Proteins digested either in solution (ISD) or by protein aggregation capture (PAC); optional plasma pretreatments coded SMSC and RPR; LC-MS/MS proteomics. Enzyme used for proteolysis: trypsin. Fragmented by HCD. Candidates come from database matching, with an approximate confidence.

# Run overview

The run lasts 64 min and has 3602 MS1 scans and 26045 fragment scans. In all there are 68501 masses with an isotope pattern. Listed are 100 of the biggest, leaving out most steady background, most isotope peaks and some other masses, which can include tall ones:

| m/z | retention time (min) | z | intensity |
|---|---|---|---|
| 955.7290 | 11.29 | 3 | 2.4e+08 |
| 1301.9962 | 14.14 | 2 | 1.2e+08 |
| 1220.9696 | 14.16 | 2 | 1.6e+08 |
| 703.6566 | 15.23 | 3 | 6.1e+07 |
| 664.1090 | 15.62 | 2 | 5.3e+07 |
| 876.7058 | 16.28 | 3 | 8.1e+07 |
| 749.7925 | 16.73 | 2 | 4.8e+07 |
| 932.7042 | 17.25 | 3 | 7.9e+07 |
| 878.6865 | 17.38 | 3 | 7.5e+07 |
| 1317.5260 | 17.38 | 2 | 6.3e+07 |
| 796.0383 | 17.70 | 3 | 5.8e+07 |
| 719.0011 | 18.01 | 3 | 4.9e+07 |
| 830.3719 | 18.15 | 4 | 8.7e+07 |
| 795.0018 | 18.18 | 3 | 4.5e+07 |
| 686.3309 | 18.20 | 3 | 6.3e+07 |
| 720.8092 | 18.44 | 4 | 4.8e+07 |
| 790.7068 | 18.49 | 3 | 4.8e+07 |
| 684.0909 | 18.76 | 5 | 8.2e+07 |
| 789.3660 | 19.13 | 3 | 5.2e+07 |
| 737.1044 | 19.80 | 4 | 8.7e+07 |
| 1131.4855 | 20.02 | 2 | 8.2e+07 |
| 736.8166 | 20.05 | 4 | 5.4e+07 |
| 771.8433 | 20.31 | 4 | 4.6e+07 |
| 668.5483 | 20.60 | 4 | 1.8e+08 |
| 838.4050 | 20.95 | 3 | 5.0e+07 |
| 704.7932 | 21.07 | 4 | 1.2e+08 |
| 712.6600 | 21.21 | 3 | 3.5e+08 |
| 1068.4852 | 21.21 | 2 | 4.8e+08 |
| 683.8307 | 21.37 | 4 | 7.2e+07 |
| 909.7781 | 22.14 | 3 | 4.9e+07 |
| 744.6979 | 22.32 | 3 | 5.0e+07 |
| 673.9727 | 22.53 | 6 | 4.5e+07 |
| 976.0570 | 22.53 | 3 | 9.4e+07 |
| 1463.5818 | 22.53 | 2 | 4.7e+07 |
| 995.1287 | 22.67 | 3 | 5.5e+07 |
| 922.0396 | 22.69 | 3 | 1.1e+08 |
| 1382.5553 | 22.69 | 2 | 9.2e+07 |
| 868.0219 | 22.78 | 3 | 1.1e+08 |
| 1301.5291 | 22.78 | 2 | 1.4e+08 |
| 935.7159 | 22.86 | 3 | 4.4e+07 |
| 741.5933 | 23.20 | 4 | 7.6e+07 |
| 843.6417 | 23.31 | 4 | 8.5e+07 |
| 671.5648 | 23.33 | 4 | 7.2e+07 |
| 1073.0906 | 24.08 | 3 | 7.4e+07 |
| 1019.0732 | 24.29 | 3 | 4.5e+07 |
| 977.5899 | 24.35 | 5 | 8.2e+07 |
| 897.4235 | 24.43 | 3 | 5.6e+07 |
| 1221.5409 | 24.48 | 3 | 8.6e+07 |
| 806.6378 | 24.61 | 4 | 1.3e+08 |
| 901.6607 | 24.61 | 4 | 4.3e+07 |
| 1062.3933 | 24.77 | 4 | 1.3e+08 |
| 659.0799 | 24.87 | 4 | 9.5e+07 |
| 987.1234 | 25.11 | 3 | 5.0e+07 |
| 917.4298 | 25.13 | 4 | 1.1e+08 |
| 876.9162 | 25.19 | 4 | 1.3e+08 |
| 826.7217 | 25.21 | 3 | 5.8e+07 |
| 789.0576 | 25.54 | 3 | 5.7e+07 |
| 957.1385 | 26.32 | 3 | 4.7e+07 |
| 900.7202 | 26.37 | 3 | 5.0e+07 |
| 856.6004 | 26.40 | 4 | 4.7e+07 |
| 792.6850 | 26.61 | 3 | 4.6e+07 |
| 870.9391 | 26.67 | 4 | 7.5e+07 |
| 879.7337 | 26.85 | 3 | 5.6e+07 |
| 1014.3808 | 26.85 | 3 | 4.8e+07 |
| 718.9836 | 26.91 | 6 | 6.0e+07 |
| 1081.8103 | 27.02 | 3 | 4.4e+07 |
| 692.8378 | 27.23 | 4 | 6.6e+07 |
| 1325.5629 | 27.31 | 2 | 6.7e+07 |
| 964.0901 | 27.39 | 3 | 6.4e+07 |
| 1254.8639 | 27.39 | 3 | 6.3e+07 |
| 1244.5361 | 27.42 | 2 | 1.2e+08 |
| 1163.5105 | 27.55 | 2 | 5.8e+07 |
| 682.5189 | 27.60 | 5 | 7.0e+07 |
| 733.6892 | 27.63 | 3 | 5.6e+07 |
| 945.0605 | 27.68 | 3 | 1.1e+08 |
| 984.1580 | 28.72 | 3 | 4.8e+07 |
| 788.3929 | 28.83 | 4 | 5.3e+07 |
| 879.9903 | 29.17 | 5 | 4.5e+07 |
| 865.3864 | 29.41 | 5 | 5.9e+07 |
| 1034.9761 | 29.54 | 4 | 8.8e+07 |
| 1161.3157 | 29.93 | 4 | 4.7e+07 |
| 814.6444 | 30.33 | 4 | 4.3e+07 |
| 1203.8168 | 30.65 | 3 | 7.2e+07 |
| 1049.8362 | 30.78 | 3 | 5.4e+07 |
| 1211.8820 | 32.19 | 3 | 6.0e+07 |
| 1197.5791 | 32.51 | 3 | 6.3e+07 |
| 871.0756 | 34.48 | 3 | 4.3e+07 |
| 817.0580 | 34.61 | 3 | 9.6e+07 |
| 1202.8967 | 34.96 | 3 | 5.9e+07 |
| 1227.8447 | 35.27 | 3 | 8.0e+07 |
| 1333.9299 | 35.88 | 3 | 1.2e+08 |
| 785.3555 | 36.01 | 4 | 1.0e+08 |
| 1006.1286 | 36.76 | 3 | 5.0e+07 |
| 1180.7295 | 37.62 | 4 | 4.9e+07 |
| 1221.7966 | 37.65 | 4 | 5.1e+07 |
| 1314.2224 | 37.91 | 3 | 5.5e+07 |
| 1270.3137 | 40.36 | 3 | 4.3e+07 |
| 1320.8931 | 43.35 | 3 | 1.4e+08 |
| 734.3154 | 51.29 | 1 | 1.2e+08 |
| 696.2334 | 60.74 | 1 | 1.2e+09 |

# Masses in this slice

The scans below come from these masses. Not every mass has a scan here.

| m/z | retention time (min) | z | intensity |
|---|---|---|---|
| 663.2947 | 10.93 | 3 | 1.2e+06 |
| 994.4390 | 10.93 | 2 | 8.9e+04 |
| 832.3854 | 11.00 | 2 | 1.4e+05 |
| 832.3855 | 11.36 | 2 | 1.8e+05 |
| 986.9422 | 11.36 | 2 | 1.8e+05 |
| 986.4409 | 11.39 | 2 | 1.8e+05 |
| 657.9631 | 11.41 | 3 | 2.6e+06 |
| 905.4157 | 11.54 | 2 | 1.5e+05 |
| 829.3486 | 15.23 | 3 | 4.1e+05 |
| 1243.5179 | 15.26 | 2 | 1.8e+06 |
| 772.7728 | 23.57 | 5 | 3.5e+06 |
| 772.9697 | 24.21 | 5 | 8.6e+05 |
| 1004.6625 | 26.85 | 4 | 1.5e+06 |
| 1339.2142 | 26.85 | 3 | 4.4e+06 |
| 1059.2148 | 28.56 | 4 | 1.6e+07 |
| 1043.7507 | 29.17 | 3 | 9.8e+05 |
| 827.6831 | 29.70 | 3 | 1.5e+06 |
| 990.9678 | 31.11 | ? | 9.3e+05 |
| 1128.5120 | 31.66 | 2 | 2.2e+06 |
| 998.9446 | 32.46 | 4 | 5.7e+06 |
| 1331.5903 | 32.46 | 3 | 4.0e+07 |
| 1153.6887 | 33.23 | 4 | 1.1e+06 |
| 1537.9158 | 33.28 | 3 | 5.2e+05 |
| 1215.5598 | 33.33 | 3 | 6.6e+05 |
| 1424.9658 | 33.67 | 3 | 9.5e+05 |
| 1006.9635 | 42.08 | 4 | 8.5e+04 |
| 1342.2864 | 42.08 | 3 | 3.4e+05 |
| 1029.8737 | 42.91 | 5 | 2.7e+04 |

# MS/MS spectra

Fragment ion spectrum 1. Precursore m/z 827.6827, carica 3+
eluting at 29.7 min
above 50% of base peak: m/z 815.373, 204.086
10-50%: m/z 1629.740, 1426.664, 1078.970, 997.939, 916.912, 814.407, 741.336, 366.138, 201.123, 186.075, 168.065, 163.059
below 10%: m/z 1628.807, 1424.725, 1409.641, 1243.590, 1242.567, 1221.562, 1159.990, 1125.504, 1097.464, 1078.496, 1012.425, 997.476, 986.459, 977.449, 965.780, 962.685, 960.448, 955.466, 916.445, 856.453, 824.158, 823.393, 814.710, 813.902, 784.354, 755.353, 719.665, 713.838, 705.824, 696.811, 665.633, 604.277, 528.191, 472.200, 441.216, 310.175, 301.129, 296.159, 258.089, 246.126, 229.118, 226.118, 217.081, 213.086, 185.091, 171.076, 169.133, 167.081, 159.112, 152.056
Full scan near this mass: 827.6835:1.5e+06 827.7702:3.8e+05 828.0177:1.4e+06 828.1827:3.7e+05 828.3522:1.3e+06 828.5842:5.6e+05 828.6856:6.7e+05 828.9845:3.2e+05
Annotated peaks: 310.18 y2, 441.22 y3, 604.28 y4, 741.34 y5, 955.47 y7, 229.12 b2, 472.20 b4, 823.39 b7, 986.46 b8, 201.12 a2, 168.07 HexNAc-2H2O, 186.08 HexNAc-H2O, 204.09 HexNAc, 366.14 HexHexNAc, 528.19 Hex2HexNAc, 665.63 Y3^3, 713.84 Y0^2, 815.37 Y1^2, 916.91 Y2^2, 997.94 Y3^2, 1078.97 Y4^2, 1159.99 Y5^2, 1426.66 Y0, 1629.74 Y1, 301.13 int(HY)
First choice: DLN[Glycan:HexNAc2Hex4]ETIHYMYK (prob. 90%)

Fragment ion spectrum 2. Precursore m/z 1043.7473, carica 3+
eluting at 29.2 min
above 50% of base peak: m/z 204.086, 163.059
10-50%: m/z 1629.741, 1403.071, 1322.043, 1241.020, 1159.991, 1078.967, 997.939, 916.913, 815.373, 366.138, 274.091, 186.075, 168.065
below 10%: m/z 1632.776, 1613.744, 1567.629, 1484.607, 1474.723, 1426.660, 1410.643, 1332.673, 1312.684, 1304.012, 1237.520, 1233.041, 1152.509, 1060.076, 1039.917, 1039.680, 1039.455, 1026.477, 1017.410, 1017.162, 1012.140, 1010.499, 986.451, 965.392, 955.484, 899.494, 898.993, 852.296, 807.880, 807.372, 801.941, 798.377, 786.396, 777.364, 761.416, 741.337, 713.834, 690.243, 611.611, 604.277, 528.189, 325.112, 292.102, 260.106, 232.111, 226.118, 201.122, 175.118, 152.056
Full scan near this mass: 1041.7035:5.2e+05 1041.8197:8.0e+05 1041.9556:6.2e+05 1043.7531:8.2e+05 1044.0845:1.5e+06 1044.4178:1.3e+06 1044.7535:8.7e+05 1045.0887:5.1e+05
Annotated peaks: 604.28 y4, 741.34 y5, 955.48 y7, 986.45 b8, 201.12 a2, 168.07 HexNAc-2H2O, 186.08 HexNAc-H2O, 204.09 HexNAc, 366.14 HexHexNAc, 528.19 Hex2HexNAc, 611.61 Y2^3, 713.83 Y0^2, 815.37 Y1^2, 916.91 Y2^2, 997.94 Y3^2, 1078.97 Y4^2, 1159.99 Y5^2, 1426.66 Y0, 1629.74 Y1
First choice: DLNETIHYMYK carrying about 1703 Da of N-glycan of unsettled composition (prob. 90%)

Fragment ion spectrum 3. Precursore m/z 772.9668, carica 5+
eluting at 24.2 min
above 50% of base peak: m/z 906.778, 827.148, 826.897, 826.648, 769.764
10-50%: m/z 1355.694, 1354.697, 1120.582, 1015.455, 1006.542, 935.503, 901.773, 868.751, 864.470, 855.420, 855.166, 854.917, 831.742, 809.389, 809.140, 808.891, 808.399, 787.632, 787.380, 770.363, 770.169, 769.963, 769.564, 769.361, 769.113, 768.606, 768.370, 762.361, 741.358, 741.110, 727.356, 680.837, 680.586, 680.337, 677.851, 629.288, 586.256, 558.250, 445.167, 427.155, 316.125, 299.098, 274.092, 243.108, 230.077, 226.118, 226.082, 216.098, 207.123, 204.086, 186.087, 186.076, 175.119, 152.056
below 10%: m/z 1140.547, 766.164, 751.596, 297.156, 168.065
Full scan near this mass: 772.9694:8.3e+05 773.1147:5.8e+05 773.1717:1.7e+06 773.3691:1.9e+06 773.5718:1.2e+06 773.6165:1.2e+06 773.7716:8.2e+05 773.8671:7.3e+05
Annotated peaks: 175.12 y1, 864.47 y8, 935.50 y9, 1006.54 y10, 1120.58 y11, 1354.70 y13, 677.85 y13^2, 1140.55 y22^2, 831.74 y25^3, 906.78 y27^3, 230.08 b2, 445.17 b4, 558.25 b5, 629.29 b6, 299.10 b3-H2O, 427.16 b4-H2O, 769.36 precursor-H2O^5, 769.56 precursor-NH3^5, 216.10 int(ASG), 226.12 int(AGP), 297.16 int(PQA), 769.76 precursor-NH3^5 13C, 769.96 precursor-NH3^5 13C2, 770.17 precursor-NH3^5 13C3, 1355.69 y13 13C
First choice: N[Deamidated]NSQIASGQNQPQAAAGSHQLSMGQPHNAAGPSPHTLR (prob. 60%); else NN[Deamidated]SQIASGQNQPQAAAGSHQLSMGQPHNAAGPSPHTLR (prob. 25%); else none of these (prob. 15%)
The fragments leave the site open.

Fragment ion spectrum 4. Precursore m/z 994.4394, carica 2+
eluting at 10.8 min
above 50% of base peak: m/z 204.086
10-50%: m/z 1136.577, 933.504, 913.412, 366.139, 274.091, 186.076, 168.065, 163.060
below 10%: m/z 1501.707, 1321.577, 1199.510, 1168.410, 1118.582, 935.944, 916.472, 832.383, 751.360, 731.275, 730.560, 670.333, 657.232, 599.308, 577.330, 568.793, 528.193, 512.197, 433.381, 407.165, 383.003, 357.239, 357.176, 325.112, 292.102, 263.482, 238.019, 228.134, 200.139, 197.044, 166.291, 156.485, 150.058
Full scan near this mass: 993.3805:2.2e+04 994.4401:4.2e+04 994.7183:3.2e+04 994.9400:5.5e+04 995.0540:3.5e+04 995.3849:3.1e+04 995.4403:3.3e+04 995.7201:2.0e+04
Annotated peaks: 577.33 y5, 228.13 b2, 357.18 b3, 599.31 b5, 200.14 a2, 168.07 HexNAc-2H2O, 186.08 HexNAc-H2O, 204.09 HexNAc, 366.14 HexHexNAc, 528.19 Hex2HexNAc, 568.79 Y1^2, 670.33 Y2^2, 751.36 Y3^2, 832.38 Y4^2, 913.41 Y5^2, 933.50 Y0, 1136.58 Y1, 1501.71 Y3
First choice: NLEKNSTK with an N-glycan of about 1054 Da, composition not settled (prob. 90%)

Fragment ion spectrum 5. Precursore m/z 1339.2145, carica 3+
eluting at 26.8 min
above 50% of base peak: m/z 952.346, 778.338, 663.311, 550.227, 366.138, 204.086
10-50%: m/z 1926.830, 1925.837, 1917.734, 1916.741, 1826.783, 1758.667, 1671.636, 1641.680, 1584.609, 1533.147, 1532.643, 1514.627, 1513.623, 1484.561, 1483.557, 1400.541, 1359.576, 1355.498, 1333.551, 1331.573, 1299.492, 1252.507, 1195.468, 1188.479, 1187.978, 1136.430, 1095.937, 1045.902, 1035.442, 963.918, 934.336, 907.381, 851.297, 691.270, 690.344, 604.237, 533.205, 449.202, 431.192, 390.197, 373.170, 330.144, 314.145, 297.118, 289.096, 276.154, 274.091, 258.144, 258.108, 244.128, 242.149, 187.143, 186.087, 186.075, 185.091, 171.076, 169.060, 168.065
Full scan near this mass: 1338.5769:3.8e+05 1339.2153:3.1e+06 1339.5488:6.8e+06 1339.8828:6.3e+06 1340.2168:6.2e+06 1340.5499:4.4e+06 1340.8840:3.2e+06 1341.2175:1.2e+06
Annotated peaks: 276.15 y2, 390.20 y3, 550.23 y4, 663.31 y5, 778.34 y6, 907.38 y7, 1035.44 y8, 1195.47 y9, 1355.50 y10, 1483.56 y11, 1584.61 y12, 1671.64 y13, 1758.67 y14, 1916.74 y16, 1045.90 y18^2, 1187.98 y21^2, 1532.64 y27^2, 244.13 b2, 604.24 b5, 691.27 b6, 851.30 b7, 952.35 b8, 1136.43 b10, 1299.49 b11, 1400.54 b12, 1513.62 b13, 1641.68 b14, 1925.84 b17, 258.14 y2-H2O, 373.17 y3-NH3, 533.21 y4-NH3, 934.34 b8-H2O, 185.09 int(PS), 186.09 int(QG), 242.15 int(LQ), 258.11 int(QE), 289.10 int(QC[Carbamidomethyl]), 314.15 int(QGQ), 449.20 int(TPSY), 690.34 int(PSYTLQ), 1188.48 y21^2 13C, 1484.56 y11 13C, 1514.63 b13 13C, 1533.15 y27^2 13C, 1917.73 y16 13C, 1926.83 b17 13C
First choice: KDC[Carbamidomethyl]AESC[Carbamidomethyl]TPSYTLQGQVSSGTSSTQC[Carbamidomethyl]C[Carbamidomethyl]QEDLC[Carbamidomethyl]NEK (prob. 99%)

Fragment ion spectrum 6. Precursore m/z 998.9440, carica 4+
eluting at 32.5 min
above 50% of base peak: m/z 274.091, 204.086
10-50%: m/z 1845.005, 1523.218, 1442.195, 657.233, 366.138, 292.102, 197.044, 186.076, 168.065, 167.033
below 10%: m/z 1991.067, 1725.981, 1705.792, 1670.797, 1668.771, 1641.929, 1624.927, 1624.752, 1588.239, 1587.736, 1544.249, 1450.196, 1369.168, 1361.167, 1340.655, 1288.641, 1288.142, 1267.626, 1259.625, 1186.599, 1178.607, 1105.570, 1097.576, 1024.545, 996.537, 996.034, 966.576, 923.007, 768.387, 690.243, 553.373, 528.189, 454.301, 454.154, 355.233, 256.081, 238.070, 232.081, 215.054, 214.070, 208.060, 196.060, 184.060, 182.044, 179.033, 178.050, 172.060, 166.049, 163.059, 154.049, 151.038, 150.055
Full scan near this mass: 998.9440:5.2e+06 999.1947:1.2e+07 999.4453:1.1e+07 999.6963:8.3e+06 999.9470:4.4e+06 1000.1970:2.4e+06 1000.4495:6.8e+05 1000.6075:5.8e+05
Annotated peaks: 355.23 b3, 454.30 b4, 553.37 b5, 966.58 b8, 168.07 HexNAc-2H2O, 186.08 HexNAc-H2O, 204.09 HexNAc, 274.09 NeuAc-H2O, 292.10 NeuAc, 366.14 HexHexNAc, 528.19 Hex2HexNAc, 657.23 HexHexNAcNeuAc, 923.01 Y1^2, 996.03 Y1+Fuc^2, 1024.55 Y2^2, 1097.58 Y2+Fuc^2, 1105.57 Y3^2, 1186.60 Y4^2, 1267.63 Y5^2, 1641.93 Y0, 1845.01 Y1, 1991.07 Y1+Fuc, 996.54 Y1+Fuc^2 13C
First choice: LLQVVYLHSNN[Glycan:HexNAc4Hex5Fuc1NeuAc2]ITK (prob. 90%)

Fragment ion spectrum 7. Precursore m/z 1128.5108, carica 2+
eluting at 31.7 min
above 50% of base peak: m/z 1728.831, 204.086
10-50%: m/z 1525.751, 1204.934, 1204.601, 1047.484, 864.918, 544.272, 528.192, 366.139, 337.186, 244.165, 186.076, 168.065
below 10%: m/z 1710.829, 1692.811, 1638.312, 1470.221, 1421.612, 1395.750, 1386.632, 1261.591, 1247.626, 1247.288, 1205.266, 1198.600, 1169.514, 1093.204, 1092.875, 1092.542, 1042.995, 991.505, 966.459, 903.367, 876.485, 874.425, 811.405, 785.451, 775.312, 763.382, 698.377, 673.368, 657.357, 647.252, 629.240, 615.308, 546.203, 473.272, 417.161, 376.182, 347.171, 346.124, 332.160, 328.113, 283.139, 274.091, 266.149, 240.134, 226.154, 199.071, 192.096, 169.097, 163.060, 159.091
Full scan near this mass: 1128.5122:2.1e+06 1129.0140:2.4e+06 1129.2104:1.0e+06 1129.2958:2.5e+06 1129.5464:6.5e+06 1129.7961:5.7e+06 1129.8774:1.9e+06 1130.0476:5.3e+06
Annotated peaks: 244.17 y2, 876.49 y8, 991.51 y9, 1169.51 b11, 226.15 y2-H2O, 544.27 y10-H2O^2, 332.16 b3-H2O, 168.07 HexNAc-2H2O, 186.08 HexNAc-H2O, 204.09 HexNAc, 366.14 HexHexNAc, 528.19 Hex2HexNAc, 763.38 Y0^2, 864.92 Y1^2, 966.46 Y2^2, 1047.48 Y3^2, 1525.75 Y0, 1728.83 Y1
First choice: YSVANDTGFVDIPK plus an N-glycan near 730 Da; its composition is open (prob. 90%)

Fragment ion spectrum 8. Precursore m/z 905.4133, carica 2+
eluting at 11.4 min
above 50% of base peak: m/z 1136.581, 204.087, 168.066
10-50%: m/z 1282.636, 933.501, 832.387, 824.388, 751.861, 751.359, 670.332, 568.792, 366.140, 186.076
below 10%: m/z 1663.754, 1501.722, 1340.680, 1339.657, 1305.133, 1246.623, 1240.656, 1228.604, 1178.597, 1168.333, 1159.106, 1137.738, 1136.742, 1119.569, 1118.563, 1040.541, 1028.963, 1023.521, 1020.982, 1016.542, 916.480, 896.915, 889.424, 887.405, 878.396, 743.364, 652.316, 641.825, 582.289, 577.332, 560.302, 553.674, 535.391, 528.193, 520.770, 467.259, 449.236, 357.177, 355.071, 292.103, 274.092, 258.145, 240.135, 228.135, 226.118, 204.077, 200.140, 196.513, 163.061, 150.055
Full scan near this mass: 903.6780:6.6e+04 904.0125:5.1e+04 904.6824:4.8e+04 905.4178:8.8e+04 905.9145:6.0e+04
Annotated peaks: 449.24 y4, 577.33 y5, 228.14 b2, 357.18 b3, 560.30 y5-NH3, 467.26 b4-H2O, 582.29 b5-NH3, 200.14 a2, 168.07 HexNAc-2H2O, 186.08 HexNAc-H2O, 204.09 HexNAc, 366.14 HexHexNAc, 528.19 Hex2HexNAc, 568.79 Y1^2, 641.83 Y1+Fuc^2, 670.33 Y2^2, 743.36 Y2+Fuc^2, 751.36 Y3^2, 832.39 Y4^2, 933.50 Y0, 1136.58 Y1, 1282.64 Y1+Fuc, 1339.66 Y2, 1501.72 Y3, 1663.75 Y4, 240.14 int(EK-H2O), 258.15 int(EK), 751.86 Y3^2 13C
First choice: NLEKNSTK with an N-glycan of about 876 Da, composition not settled (prob. 90%)

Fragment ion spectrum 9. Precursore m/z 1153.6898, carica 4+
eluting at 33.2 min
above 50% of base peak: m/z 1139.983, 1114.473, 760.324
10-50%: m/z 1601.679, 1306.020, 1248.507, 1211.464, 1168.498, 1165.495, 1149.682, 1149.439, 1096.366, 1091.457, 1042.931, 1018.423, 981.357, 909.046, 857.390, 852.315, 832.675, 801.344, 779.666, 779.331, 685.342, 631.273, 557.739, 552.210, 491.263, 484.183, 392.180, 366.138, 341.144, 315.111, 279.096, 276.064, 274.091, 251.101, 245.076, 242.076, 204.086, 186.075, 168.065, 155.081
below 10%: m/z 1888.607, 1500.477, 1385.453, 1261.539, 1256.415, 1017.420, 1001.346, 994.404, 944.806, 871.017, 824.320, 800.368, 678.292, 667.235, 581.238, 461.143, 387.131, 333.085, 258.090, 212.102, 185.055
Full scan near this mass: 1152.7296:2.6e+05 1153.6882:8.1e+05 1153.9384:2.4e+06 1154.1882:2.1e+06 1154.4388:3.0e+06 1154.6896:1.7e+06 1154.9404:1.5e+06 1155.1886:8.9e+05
Annotated peaks: 491.26 y4, 685.34 y6, 800.37 y7, 857.39 y8, 1017.42 y9, 1114.47 y10, 557.74 y10^2, 1261.54 y11, 631.27 y11^2, 1601.68 y14, 801.34 y14^2, 994.40 y17^2, 1042.93 y18^2, 1091.46 y19^2, 1139.98 y20^2, 760.32 y20^3, 1168.50 y21^2, 779.33 y21^3, 1248.51 y22^2, 832.68 y22^3, 1306.02 y23^2, 871.02 y23^3, 279.10 b2, 392.18 b3, 552.21 b4, 667.24 b5, 852.32 b7, 981.36 b8, 1256.42 b10, 1385.45 b11, 1500.48 b12, 1888.61 b16, 251.10 a2, 824.32 a7, 155.08 int(GP), 212.10 int(PN), 245.08 int(ED), 258.09 int(PC[Carbamidomethyl]), 276.06 int(C[Carbamidomethyl]D), 315.11 int(C[Carbamidomethyl]GP), 333.09 int(C[Carbamidomethyl]DG), 341.14 int(EPN), 387.13 int(PC[Carbamidomethyl]E), 461.14 int(C[Carbamidomethyl]DGQ), 484.18 int(PPC[Carbamidomethyl]E), 581.24 int(PPPC[Carbamidomethyl]E), 678.29 int(PPPPC[Carbamidomethyl]E), 779.67 y21^3 13C
First choice: DYLC[Carbamidomethyl]DGQEDC[Carbamidomethyl]EDGSDELDC[Carbamidomethyl]GPPPPC[Carbamidomethyl]EPNEFPC[Carbamidomethyl]GN[Deamidated]GHC[Carbamidomethyl]ALK (prob. 99%)

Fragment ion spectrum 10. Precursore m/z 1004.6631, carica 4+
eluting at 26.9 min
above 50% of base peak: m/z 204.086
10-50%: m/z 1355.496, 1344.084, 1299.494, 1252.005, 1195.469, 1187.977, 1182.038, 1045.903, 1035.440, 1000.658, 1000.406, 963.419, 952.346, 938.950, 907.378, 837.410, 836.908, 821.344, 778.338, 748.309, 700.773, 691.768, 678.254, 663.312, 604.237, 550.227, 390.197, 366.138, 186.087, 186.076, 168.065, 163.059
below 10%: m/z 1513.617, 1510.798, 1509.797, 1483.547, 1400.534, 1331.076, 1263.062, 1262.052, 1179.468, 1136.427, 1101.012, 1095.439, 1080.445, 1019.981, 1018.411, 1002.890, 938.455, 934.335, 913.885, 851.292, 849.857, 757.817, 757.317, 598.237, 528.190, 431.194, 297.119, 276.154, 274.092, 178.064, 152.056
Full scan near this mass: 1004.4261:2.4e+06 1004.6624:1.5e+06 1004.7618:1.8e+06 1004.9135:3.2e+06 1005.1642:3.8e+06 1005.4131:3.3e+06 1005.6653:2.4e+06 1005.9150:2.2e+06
Same neutral mass as scan 5, at another charge and at about the same time. Recurring here: scan 5's y6, y7, y8, y9, y10, y11, y18^2 and y21^2.
Annotated peaks: 276.15 y2, 390.20 y3, 550.23 y4, 663.31 y5, 778.34 y6, 907.38 y7, 1035.44 y8, 1195.47 y9, 598.24 y9^2, 1355.50 y10, 678.25 y10^2, 1483.55 y11, 1045.90 y18^2, 1095.44 y19^2, 1187.98 y21^2, 1252.01 y22^2, 604.24 b5, 851.29 b7, 952.35 b8, 1136.43 b10, 1299.49 b11, 1400.53 b12, 700.77 b12^2, 1513.62 b13, 757.32 b13^2, 821.34 b14^2, 849.86 b15^2, 913.89 b16^2, 963.42 b17^2, 1331.08 b25^2, 1018.41 y8-NH3, 1179.47 y21-NH3^2, 934.34 b8-H2O, 691.77 b12-H2O^2, 748.31 b13-H2O^2, 1000.41 precursor-NH3^4, 186.09 int(QG), 757.82 b13^2 13C, 1000.66 precursor-NH3^4 13C
First choice: KDC[Carbamidomethyl]AESC[Carbamidomethyl]TPSYTLQGQVSSGTSSTQC[Carbamidomethyl]C[Carbamidomethyl]QEDLC[Carbamidomethyl]NEK (prob. 99%)

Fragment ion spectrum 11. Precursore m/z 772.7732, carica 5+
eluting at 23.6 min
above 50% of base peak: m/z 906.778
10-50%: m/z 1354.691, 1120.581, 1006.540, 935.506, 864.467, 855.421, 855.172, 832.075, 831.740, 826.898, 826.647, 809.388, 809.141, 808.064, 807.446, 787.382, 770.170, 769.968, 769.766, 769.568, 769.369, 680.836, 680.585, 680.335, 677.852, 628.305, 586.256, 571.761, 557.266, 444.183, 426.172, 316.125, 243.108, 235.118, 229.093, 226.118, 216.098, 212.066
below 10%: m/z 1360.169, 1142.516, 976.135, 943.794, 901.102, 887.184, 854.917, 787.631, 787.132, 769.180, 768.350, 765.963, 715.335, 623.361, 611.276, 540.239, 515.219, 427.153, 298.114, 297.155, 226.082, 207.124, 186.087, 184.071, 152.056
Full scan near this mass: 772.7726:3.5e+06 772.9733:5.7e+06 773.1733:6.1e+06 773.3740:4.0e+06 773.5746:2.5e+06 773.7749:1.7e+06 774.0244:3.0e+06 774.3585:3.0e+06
Annotated peaks: 623.36 y5, 807.45 y7, 864.47 y8, 935.51 y9, 1006.54 y10, 1120.58 y11, 1354.69 y13, 677.85 y13^2, 808.06 y24^3, 831.74 y25^3, 906.78 y27^3, 229.09 b2, 316.13 b3, 444.18 b4, 557.27 b5, 628.31 b6, 715.34 b7, 1142.52 b11, 826.90 y16-H2O^2, 212.07 b2-NH3, 298.11 b3-H2O, 426.17 b4-H2O, 427.15 b4-NH3, 540.24 b5-NH3, 611.28 b6-NH3, 769.37 precursor-NH3^5, 186.09 int(GQ), 207.12 int(PH-CO), 216.10 int(SQ), 226.12 int(QP), 235.12 int(PH), 243.11 int(QN), 297.16 int(PQA), 769.57 precursor-NH3^5 13C, 769.77 precursor-NH3^5 13C2, 769.97 precursor-NH3^5 13C3, 832.08 y25^3 13C
First choice: NNSQIASGQNQPQAAAGSHQLSMGQPHNAAGPSPHTLR (prob. 90%)

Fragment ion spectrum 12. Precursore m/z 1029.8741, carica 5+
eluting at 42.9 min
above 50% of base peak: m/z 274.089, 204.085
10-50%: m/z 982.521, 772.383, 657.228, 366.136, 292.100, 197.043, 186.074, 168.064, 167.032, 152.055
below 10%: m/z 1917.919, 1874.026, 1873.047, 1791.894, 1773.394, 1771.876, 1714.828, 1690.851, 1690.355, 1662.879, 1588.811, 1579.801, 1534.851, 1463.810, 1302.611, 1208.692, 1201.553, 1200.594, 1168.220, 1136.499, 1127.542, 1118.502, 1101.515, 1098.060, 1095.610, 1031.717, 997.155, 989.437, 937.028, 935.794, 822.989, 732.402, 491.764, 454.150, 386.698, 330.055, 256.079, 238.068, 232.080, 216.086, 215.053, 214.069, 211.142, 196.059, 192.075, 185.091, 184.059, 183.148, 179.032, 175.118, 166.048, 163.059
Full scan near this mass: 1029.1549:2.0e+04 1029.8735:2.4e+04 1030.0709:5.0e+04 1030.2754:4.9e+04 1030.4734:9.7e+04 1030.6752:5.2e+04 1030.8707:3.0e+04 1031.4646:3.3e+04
Annotated peaks: no assignments
First choice: no peptide assigned

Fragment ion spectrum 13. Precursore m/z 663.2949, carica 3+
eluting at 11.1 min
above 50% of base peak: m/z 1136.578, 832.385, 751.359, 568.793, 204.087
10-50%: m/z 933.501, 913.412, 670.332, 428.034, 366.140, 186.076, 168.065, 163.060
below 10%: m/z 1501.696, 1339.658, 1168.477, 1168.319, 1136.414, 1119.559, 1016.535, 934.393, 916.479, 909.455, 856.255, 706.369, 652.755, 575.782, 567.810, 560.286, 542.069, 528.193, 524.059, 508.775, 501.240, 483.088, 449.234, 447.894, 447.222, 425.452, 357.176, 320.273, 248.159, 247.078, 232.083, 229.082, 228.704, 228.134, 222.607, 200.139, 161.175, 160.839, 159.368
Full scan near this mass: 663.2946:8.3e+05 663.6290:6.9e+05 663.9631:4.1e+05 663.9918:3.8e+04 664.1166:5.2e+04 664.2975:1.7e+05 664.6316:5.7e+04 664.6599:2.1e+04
Annotated peaks: 248.16 y2, 449.23 y4, 706.37 y6, 228.13 b2, 357.18 b3, 200.14 a2, 168.07 HexNAc-2H2O, 186.08 HexNAc-H2O, 204.09 HexNAc, 366.14 HexHexNAc, 447.22 Y2^3, 501.24 Y3^3, 528.19 Hex2HexNAc, 568.79 Y1^2, 670.33 Y2^2, 751.36 Y3^2, 832.39 Y4^2, 913.41 Y5^2, 933.50 Y0, 1136.58 Y1, 1339.66 Y2, 1501.70 Y3
First choice: NLEKN[Glycan:HexNAc2Hex4]STK (prob. 90%)

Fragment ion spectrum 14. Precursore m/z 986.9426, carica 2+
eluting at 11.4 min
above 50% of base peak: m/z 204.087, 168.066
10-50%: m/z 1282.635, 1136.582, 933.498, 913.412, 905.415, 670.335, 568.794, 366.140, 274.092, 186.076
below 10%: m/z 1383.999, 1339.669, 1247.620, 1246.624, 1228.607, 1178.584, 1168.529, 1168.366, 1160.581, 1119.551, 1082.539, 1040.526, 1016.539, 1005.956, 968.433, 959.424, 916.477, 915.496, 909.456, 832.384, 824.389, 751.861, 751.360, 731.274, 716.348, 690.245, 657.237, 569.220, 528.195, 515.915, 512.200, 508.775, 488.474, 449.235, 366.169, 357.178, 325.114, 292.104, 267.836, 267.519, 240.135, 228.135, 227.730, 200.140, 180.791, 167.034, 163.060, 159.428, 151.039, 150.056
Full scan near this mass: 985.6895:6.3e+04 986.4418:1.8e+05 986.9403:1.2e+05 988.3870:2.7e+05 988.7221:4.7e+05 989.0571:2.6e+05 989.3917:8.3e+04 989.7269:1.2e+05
Annotated peaks: 449.24 y4, 228.14 b2, 357.18 b3, 200.14 a2, 168.07 HexNAc-2H2O, 186.08 HexNAc-H2O, 204.09 HexNAc, 366.14 HexHexNAc, 512.20 HexHexNAcFuc, 528.20 Hex2HexNAc, 568.79 Y1^2, 670.34 Y2^2, 751.36 Y3^2, 832.38 Y4^2, 913.41 Y5^2, 933.50 Y0, 1136.58 Y1, 1282.64 Y1+Fuc, 1339.67 Y2, 751.86 Y3^2 13C
First choice: NLEKNSTK with an N-glycan of about 1038 Da, composition not settled, taking the precursor as the M+1 isotope peak (prob. 90%)

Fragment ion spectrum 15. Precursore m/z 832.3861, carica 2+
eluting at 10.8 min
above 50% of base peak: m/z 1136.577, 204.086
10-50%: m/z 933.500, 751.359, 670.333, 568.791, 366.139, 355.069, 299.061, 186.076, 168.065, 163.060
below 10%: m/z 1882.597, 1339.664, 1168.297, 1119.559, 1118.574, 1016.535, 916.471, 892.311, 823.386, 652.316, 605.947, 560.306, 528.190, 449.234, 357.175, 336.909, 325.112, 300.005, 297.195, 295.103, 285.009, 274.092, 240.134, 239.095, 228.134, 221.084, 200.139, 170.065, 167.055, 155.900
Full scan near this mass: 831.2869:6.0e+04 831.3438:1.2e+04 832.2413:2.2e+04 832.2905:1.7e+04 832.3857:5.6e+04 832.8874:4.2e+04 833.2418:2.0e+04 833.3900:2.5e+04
Annotated peaks: 449.23 y4, 228.13 b2, 357.18 b3, 560.31 y5-NH3, 200.14 a2, 168.07 HexNAc-2H2O, 186.08 HexNAc-H2O, 204.09 HexNAc, 366.14 HexHexNAc, 528.19 Hex2HexNAc, 568.79 Y1^2, 670.33 Y2^2, 751.36 Y3^2, 933.50 Y0, 1136.58 Y1, 1339.66 Y2
First choice: NLEKN[Glycan:HexNAc2Hex2]STK (prob. 90%)

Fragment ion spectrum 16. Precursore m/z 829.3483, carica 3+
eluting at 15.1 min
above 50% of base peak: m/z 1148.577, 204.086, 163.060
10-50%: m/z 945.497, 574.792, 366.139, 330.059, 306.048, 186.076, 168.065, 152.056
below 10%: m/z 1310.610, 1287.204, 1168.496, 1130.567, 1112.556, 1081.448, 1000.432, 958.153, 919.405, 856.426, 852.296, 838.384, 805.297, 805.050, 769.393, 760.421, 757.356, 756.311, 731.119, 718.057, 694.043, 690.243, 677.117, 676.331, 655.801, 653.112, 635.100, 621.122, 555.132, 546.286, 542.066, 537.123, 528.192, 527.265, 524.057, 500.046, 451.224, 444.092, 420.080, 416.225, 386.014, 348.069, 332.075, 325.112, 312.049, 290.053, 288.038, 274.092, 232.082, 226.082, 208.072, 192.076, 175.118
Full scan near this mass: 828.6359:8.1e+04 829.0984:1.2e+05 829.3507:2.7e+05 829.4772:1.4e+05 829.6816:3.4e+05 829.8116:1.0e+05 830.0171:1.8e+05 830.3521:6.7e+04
Annotated peaks: 546.29 y5, 760.42 y7, 416.23 y8^2, 168.07 HexNAc-2H2O, 186.08 HexNAc-H2O, 204.09 HexNAc, 366.14 HexHexNAc, 451.22 Y2^3, 528.19 Hex2HexNAc, 574.79 Y1^2, 676.33 Y2^2, 757.36 Y3^2, 838.38 Y4^2, 919.41 Y5^2, 945.50 Y0, 1148.58 Y1
First choice: N[Glycan:HexNAc2Hex7]ATLAEQAK (prob. 90%)

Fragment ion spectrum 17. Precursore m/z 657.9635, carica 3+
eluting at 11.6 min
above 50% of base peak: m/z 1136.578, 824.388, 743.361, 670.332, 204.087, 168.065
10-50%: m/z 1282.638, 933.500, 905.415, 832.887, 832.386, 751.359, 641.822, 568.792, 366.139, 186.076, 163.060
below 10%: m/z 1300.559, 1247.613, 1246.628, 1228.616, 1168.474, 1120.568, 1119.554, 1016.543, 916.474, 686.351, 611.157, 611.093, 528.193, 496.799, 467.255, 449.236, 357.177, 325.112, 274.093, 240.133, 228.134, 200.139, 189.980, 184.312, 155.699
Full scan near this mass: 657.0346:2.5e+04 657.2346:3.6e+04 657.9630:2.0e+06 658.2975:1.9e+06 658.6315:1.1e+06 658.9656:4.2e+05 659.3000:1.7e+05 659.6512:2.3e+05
Annotated peaks: 449.24 y4, 228.13 b2, 357.18 b3, 686.35 b6, 467.26 b4-H2O, 200.14 a2, 168.07 HexNAc-2H2O, 186.08 HexNAc-H2O, 204.09 HexNAc, 366.14 HexHexNAc, 528.19 Hex2HexNAc, 568.79 Y1^2, 641.82 Y1+Fuc^2, 670.33 Y2^2, 743.36 Y2+Fuc^2, 751.36 Y3^2, 832.39 Y4^2, 933.50 Y0, 1136.58 Y1, 1282.64 Y1+Fuc, 832.89 Y4^2 13C
First choice: NLEKN[Glycan:HexNAc2Hex3Fuc1]STK (prob. 90%)

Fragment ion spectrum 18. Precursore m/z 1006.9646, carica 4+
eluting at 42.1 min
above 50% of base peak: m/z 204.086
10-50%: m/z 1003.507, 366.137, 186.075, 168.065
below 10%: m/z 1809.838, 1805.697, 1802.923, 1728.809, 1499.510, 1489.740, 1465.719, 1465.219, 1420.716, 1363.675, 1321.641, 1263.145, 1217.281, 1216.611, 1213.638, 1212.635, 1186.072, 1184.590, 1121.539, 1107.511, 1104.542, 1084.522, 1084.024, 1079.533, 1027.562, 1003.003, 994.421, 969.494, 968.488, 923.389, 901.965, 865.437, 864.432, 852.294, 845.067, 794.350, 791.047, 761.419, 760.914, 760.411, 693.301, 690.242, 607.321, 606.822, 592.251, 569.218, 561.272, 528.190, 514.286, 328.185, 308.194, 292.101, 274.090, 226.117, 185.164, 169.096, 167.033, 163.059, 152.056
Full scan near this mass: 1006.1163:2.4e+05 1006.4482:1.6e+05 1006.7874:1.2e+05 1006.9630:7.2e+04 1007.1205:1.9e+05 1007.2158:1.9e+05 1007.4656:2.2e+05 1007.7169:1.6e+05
Annotated peaks: 592.25 y5, 693.30 y6, 794.35 y7, 923.39 y8, 994.42 y9, 1107.51 y10, 1321.64 y12, 1420.72 y13, 168.07 HexNAc-2H2O, 186.08 HexNAc-H2O, 204.09 HexNAc, 366.14 HexHexNAc, 528.19 Hex2HexNAc, 1363.68 Y1^2, 1465.22 Y2^2, 1465.72 Y2^2 13C
First choice: ADDKFVNVTIVTILAETTSDNEK, glycosylated (about 1502 Da of glycan, composition uncertain) (prob. 90%)

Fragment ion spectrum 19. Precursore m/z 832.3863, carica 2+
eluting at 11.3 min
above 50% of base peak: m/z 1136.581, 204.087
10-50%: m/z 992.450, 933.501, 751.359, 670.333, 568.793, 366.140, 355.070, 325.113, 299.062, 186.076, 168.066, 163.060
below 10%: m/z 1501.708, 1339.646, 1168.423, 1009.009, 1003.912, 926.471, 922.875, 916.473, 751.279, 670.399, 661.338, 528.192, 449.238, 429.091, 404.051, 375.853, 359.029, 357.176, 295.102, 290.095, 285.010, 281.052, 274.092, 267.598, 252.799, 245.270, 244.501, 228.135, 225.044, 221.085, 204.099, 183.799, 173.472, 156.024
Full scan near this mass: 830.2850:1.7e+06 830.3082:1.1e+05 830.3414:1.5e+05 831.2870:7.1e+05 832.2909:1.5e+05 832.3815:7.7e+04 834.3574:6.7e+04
Annotated peaks: 449.24 y4, 228.14 b2, 357.18 b3, 168.07 HexNAc-2H2O, 186.08 HexNAc-H2O, 204.09 HexNAc, 366.14 HexHexNAc, 528.19 Hex2HexNAc, 568.79 Y1^2, 670.33 Y2^2, 751.36 Y3^2, 933.50 Y0, 1136.58 Y1, 1339.65 Y2, 1501.71 Y3
First choice: NLEKN[Glycan:HexNAc2Hex2]STK (prob. 90%)

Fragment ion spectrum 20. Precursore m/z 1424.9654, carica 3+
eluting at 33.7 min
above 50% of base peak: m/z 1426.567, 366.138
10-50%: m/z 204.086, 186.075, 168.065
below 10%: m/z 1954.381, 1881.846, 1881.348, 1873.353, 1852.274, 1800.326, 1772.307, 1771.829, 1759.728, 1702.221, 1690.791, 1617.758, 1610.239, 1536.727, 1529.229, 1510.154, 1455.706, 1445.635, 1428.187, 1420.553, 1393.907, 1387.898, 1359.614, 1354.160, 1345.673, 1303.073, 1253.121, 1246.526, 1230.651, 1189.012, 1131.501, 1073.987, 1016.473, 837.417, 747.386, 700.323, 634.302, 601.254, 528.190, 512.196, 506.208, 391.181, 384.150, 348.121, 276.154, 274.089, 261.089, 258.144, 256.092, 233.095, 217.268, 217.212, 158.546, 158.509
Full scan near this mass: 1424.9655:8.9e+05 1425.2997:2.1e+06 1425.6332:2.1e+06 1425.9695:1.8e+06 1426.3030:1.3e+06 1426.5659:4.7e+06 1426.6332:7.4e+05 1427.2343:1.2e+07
Annotated peaks: no assignments
First choice: not identified

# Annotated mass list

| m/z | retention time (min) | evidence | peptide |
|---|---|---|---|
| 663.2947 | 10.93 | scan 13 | NLEKN[Glycan:HexNAc2Hex4]STK |
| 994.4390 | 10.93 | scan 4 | NLEKNSTK with an N-glycan of about 1054 Da, composition not settled |
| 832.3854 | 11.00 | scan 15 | NLEKN[Glycan:HexNAc2Hex2]STK |
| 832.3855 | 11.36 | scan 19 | NLEKN[Glycan:HexNAc2Hex2]STK |
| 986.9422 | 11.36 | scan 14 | NLEKNSTK, glycosylated (about 1038 Da of glycan, composition uncertain), taking the precursor as the M+1 isotope peak |
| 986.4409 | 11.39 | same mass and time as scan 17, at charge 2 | NLEKN[Glycan:HexNAc2Hex3Fuc1]STK |
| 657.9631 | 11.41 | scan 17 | NLEKN[Glycan:HexNAc2Hex3Fuc1]STK |
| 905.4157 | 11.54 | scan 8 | NLEKNSTK, glycosylated (about 876 Da of glycan, composition uncertain) |
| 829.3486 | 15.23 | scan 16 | N[Glycan:HexNAc2Hex7]ATLAEQAK |
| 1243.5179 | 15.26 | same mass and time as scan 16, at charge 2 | N[Glycan:HexNAc2Hex7]ATLAEQAK |
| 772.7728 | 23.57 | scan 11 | NNSQIASGQNQPQAAAGSHQLSMGQPHNAAGPSPHTLR |
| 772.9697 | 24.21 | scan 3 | N[Deamidated]NSQIASGQNQPQAAAGSHQLSMGQPHNAAGPSPHTLR (site uncertain) |
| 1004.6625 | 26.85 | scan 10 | KDC[Carbamidomethyl]AESC[Carbamidomethyl]TPSYTLQGQVSSGTSSTQC[Carbamidomethyl]C[Carbamidomethyl]QEDLC[Carbamidomethyl]NEK |
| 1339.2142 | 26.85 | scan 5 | KDC[Carbamidomethyl]AESC[Carbamidomethyl]TPSYTLQGQVSSGTSSTQC[Carbamidomethyl]C[Carbamidomethyl]QEDLC[Carbamidomethyl]NEK |
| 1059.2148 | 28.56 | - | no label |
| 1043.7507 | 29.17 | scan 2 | DLNETIHYMYK, glycosylated (about 1703 Da of glycan, composition uncertain) |
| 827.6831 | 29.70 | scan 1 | DLN[Glycan:HexNAc2Hex4]ETIHYMYK |
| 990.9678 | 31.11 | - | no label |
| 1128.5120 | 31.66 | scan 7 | YSVANDTGFVDIPK carrying about 730 Da of N-glycan of unsettled composition |
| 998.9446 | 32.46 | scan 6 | LLQVVYLHSNN[Glycan:HexNAc4Hex5Fuc1NeuAc2]ITK |
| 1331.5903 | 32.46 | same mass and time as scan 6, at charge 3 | LLQVVYLHSNN[Glycan:HexNAc4Hex5Fuc1NeuAc2]ITK |
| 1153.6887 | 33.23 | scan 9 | DYLC[Carbamidomethyl]DGQEDC[Carbamidomethyl]EDGSDELDC[Carbamidomethyl]GPPPPC[Carbamidomethyl]EPNEFPC[Carbamidomethyl]GN[Deamidated]GHC[Carbamidomethyl]ALK |
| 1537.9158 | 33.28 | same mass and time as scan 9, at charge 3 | DYLC[Carbamidomethyl]DGQEDC[Carbamidomethyl]EDGSDELDC[Carbamidomethyl]GPPPPC[Carbamidomethyl]EPNEFPC[Carbamidomethyl]GN[Deamidated]GHC[Carbamidomethyl]ALK |
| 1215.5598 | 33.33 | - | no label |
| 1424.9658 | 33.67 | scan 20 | no label |
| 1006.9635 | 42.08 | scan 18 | ADDKFVNVTIVTILAETTSDNEK, glycosylated (about 1502 Da of glycan, composition uncertain) |
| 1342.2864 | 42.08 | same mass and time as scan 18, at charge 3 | ADDKFVNVTIVTILAETTSDNEK, glycosylated (about 1502 Da of glycan, composition uncertain) |
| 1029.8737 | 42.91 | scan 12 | no label |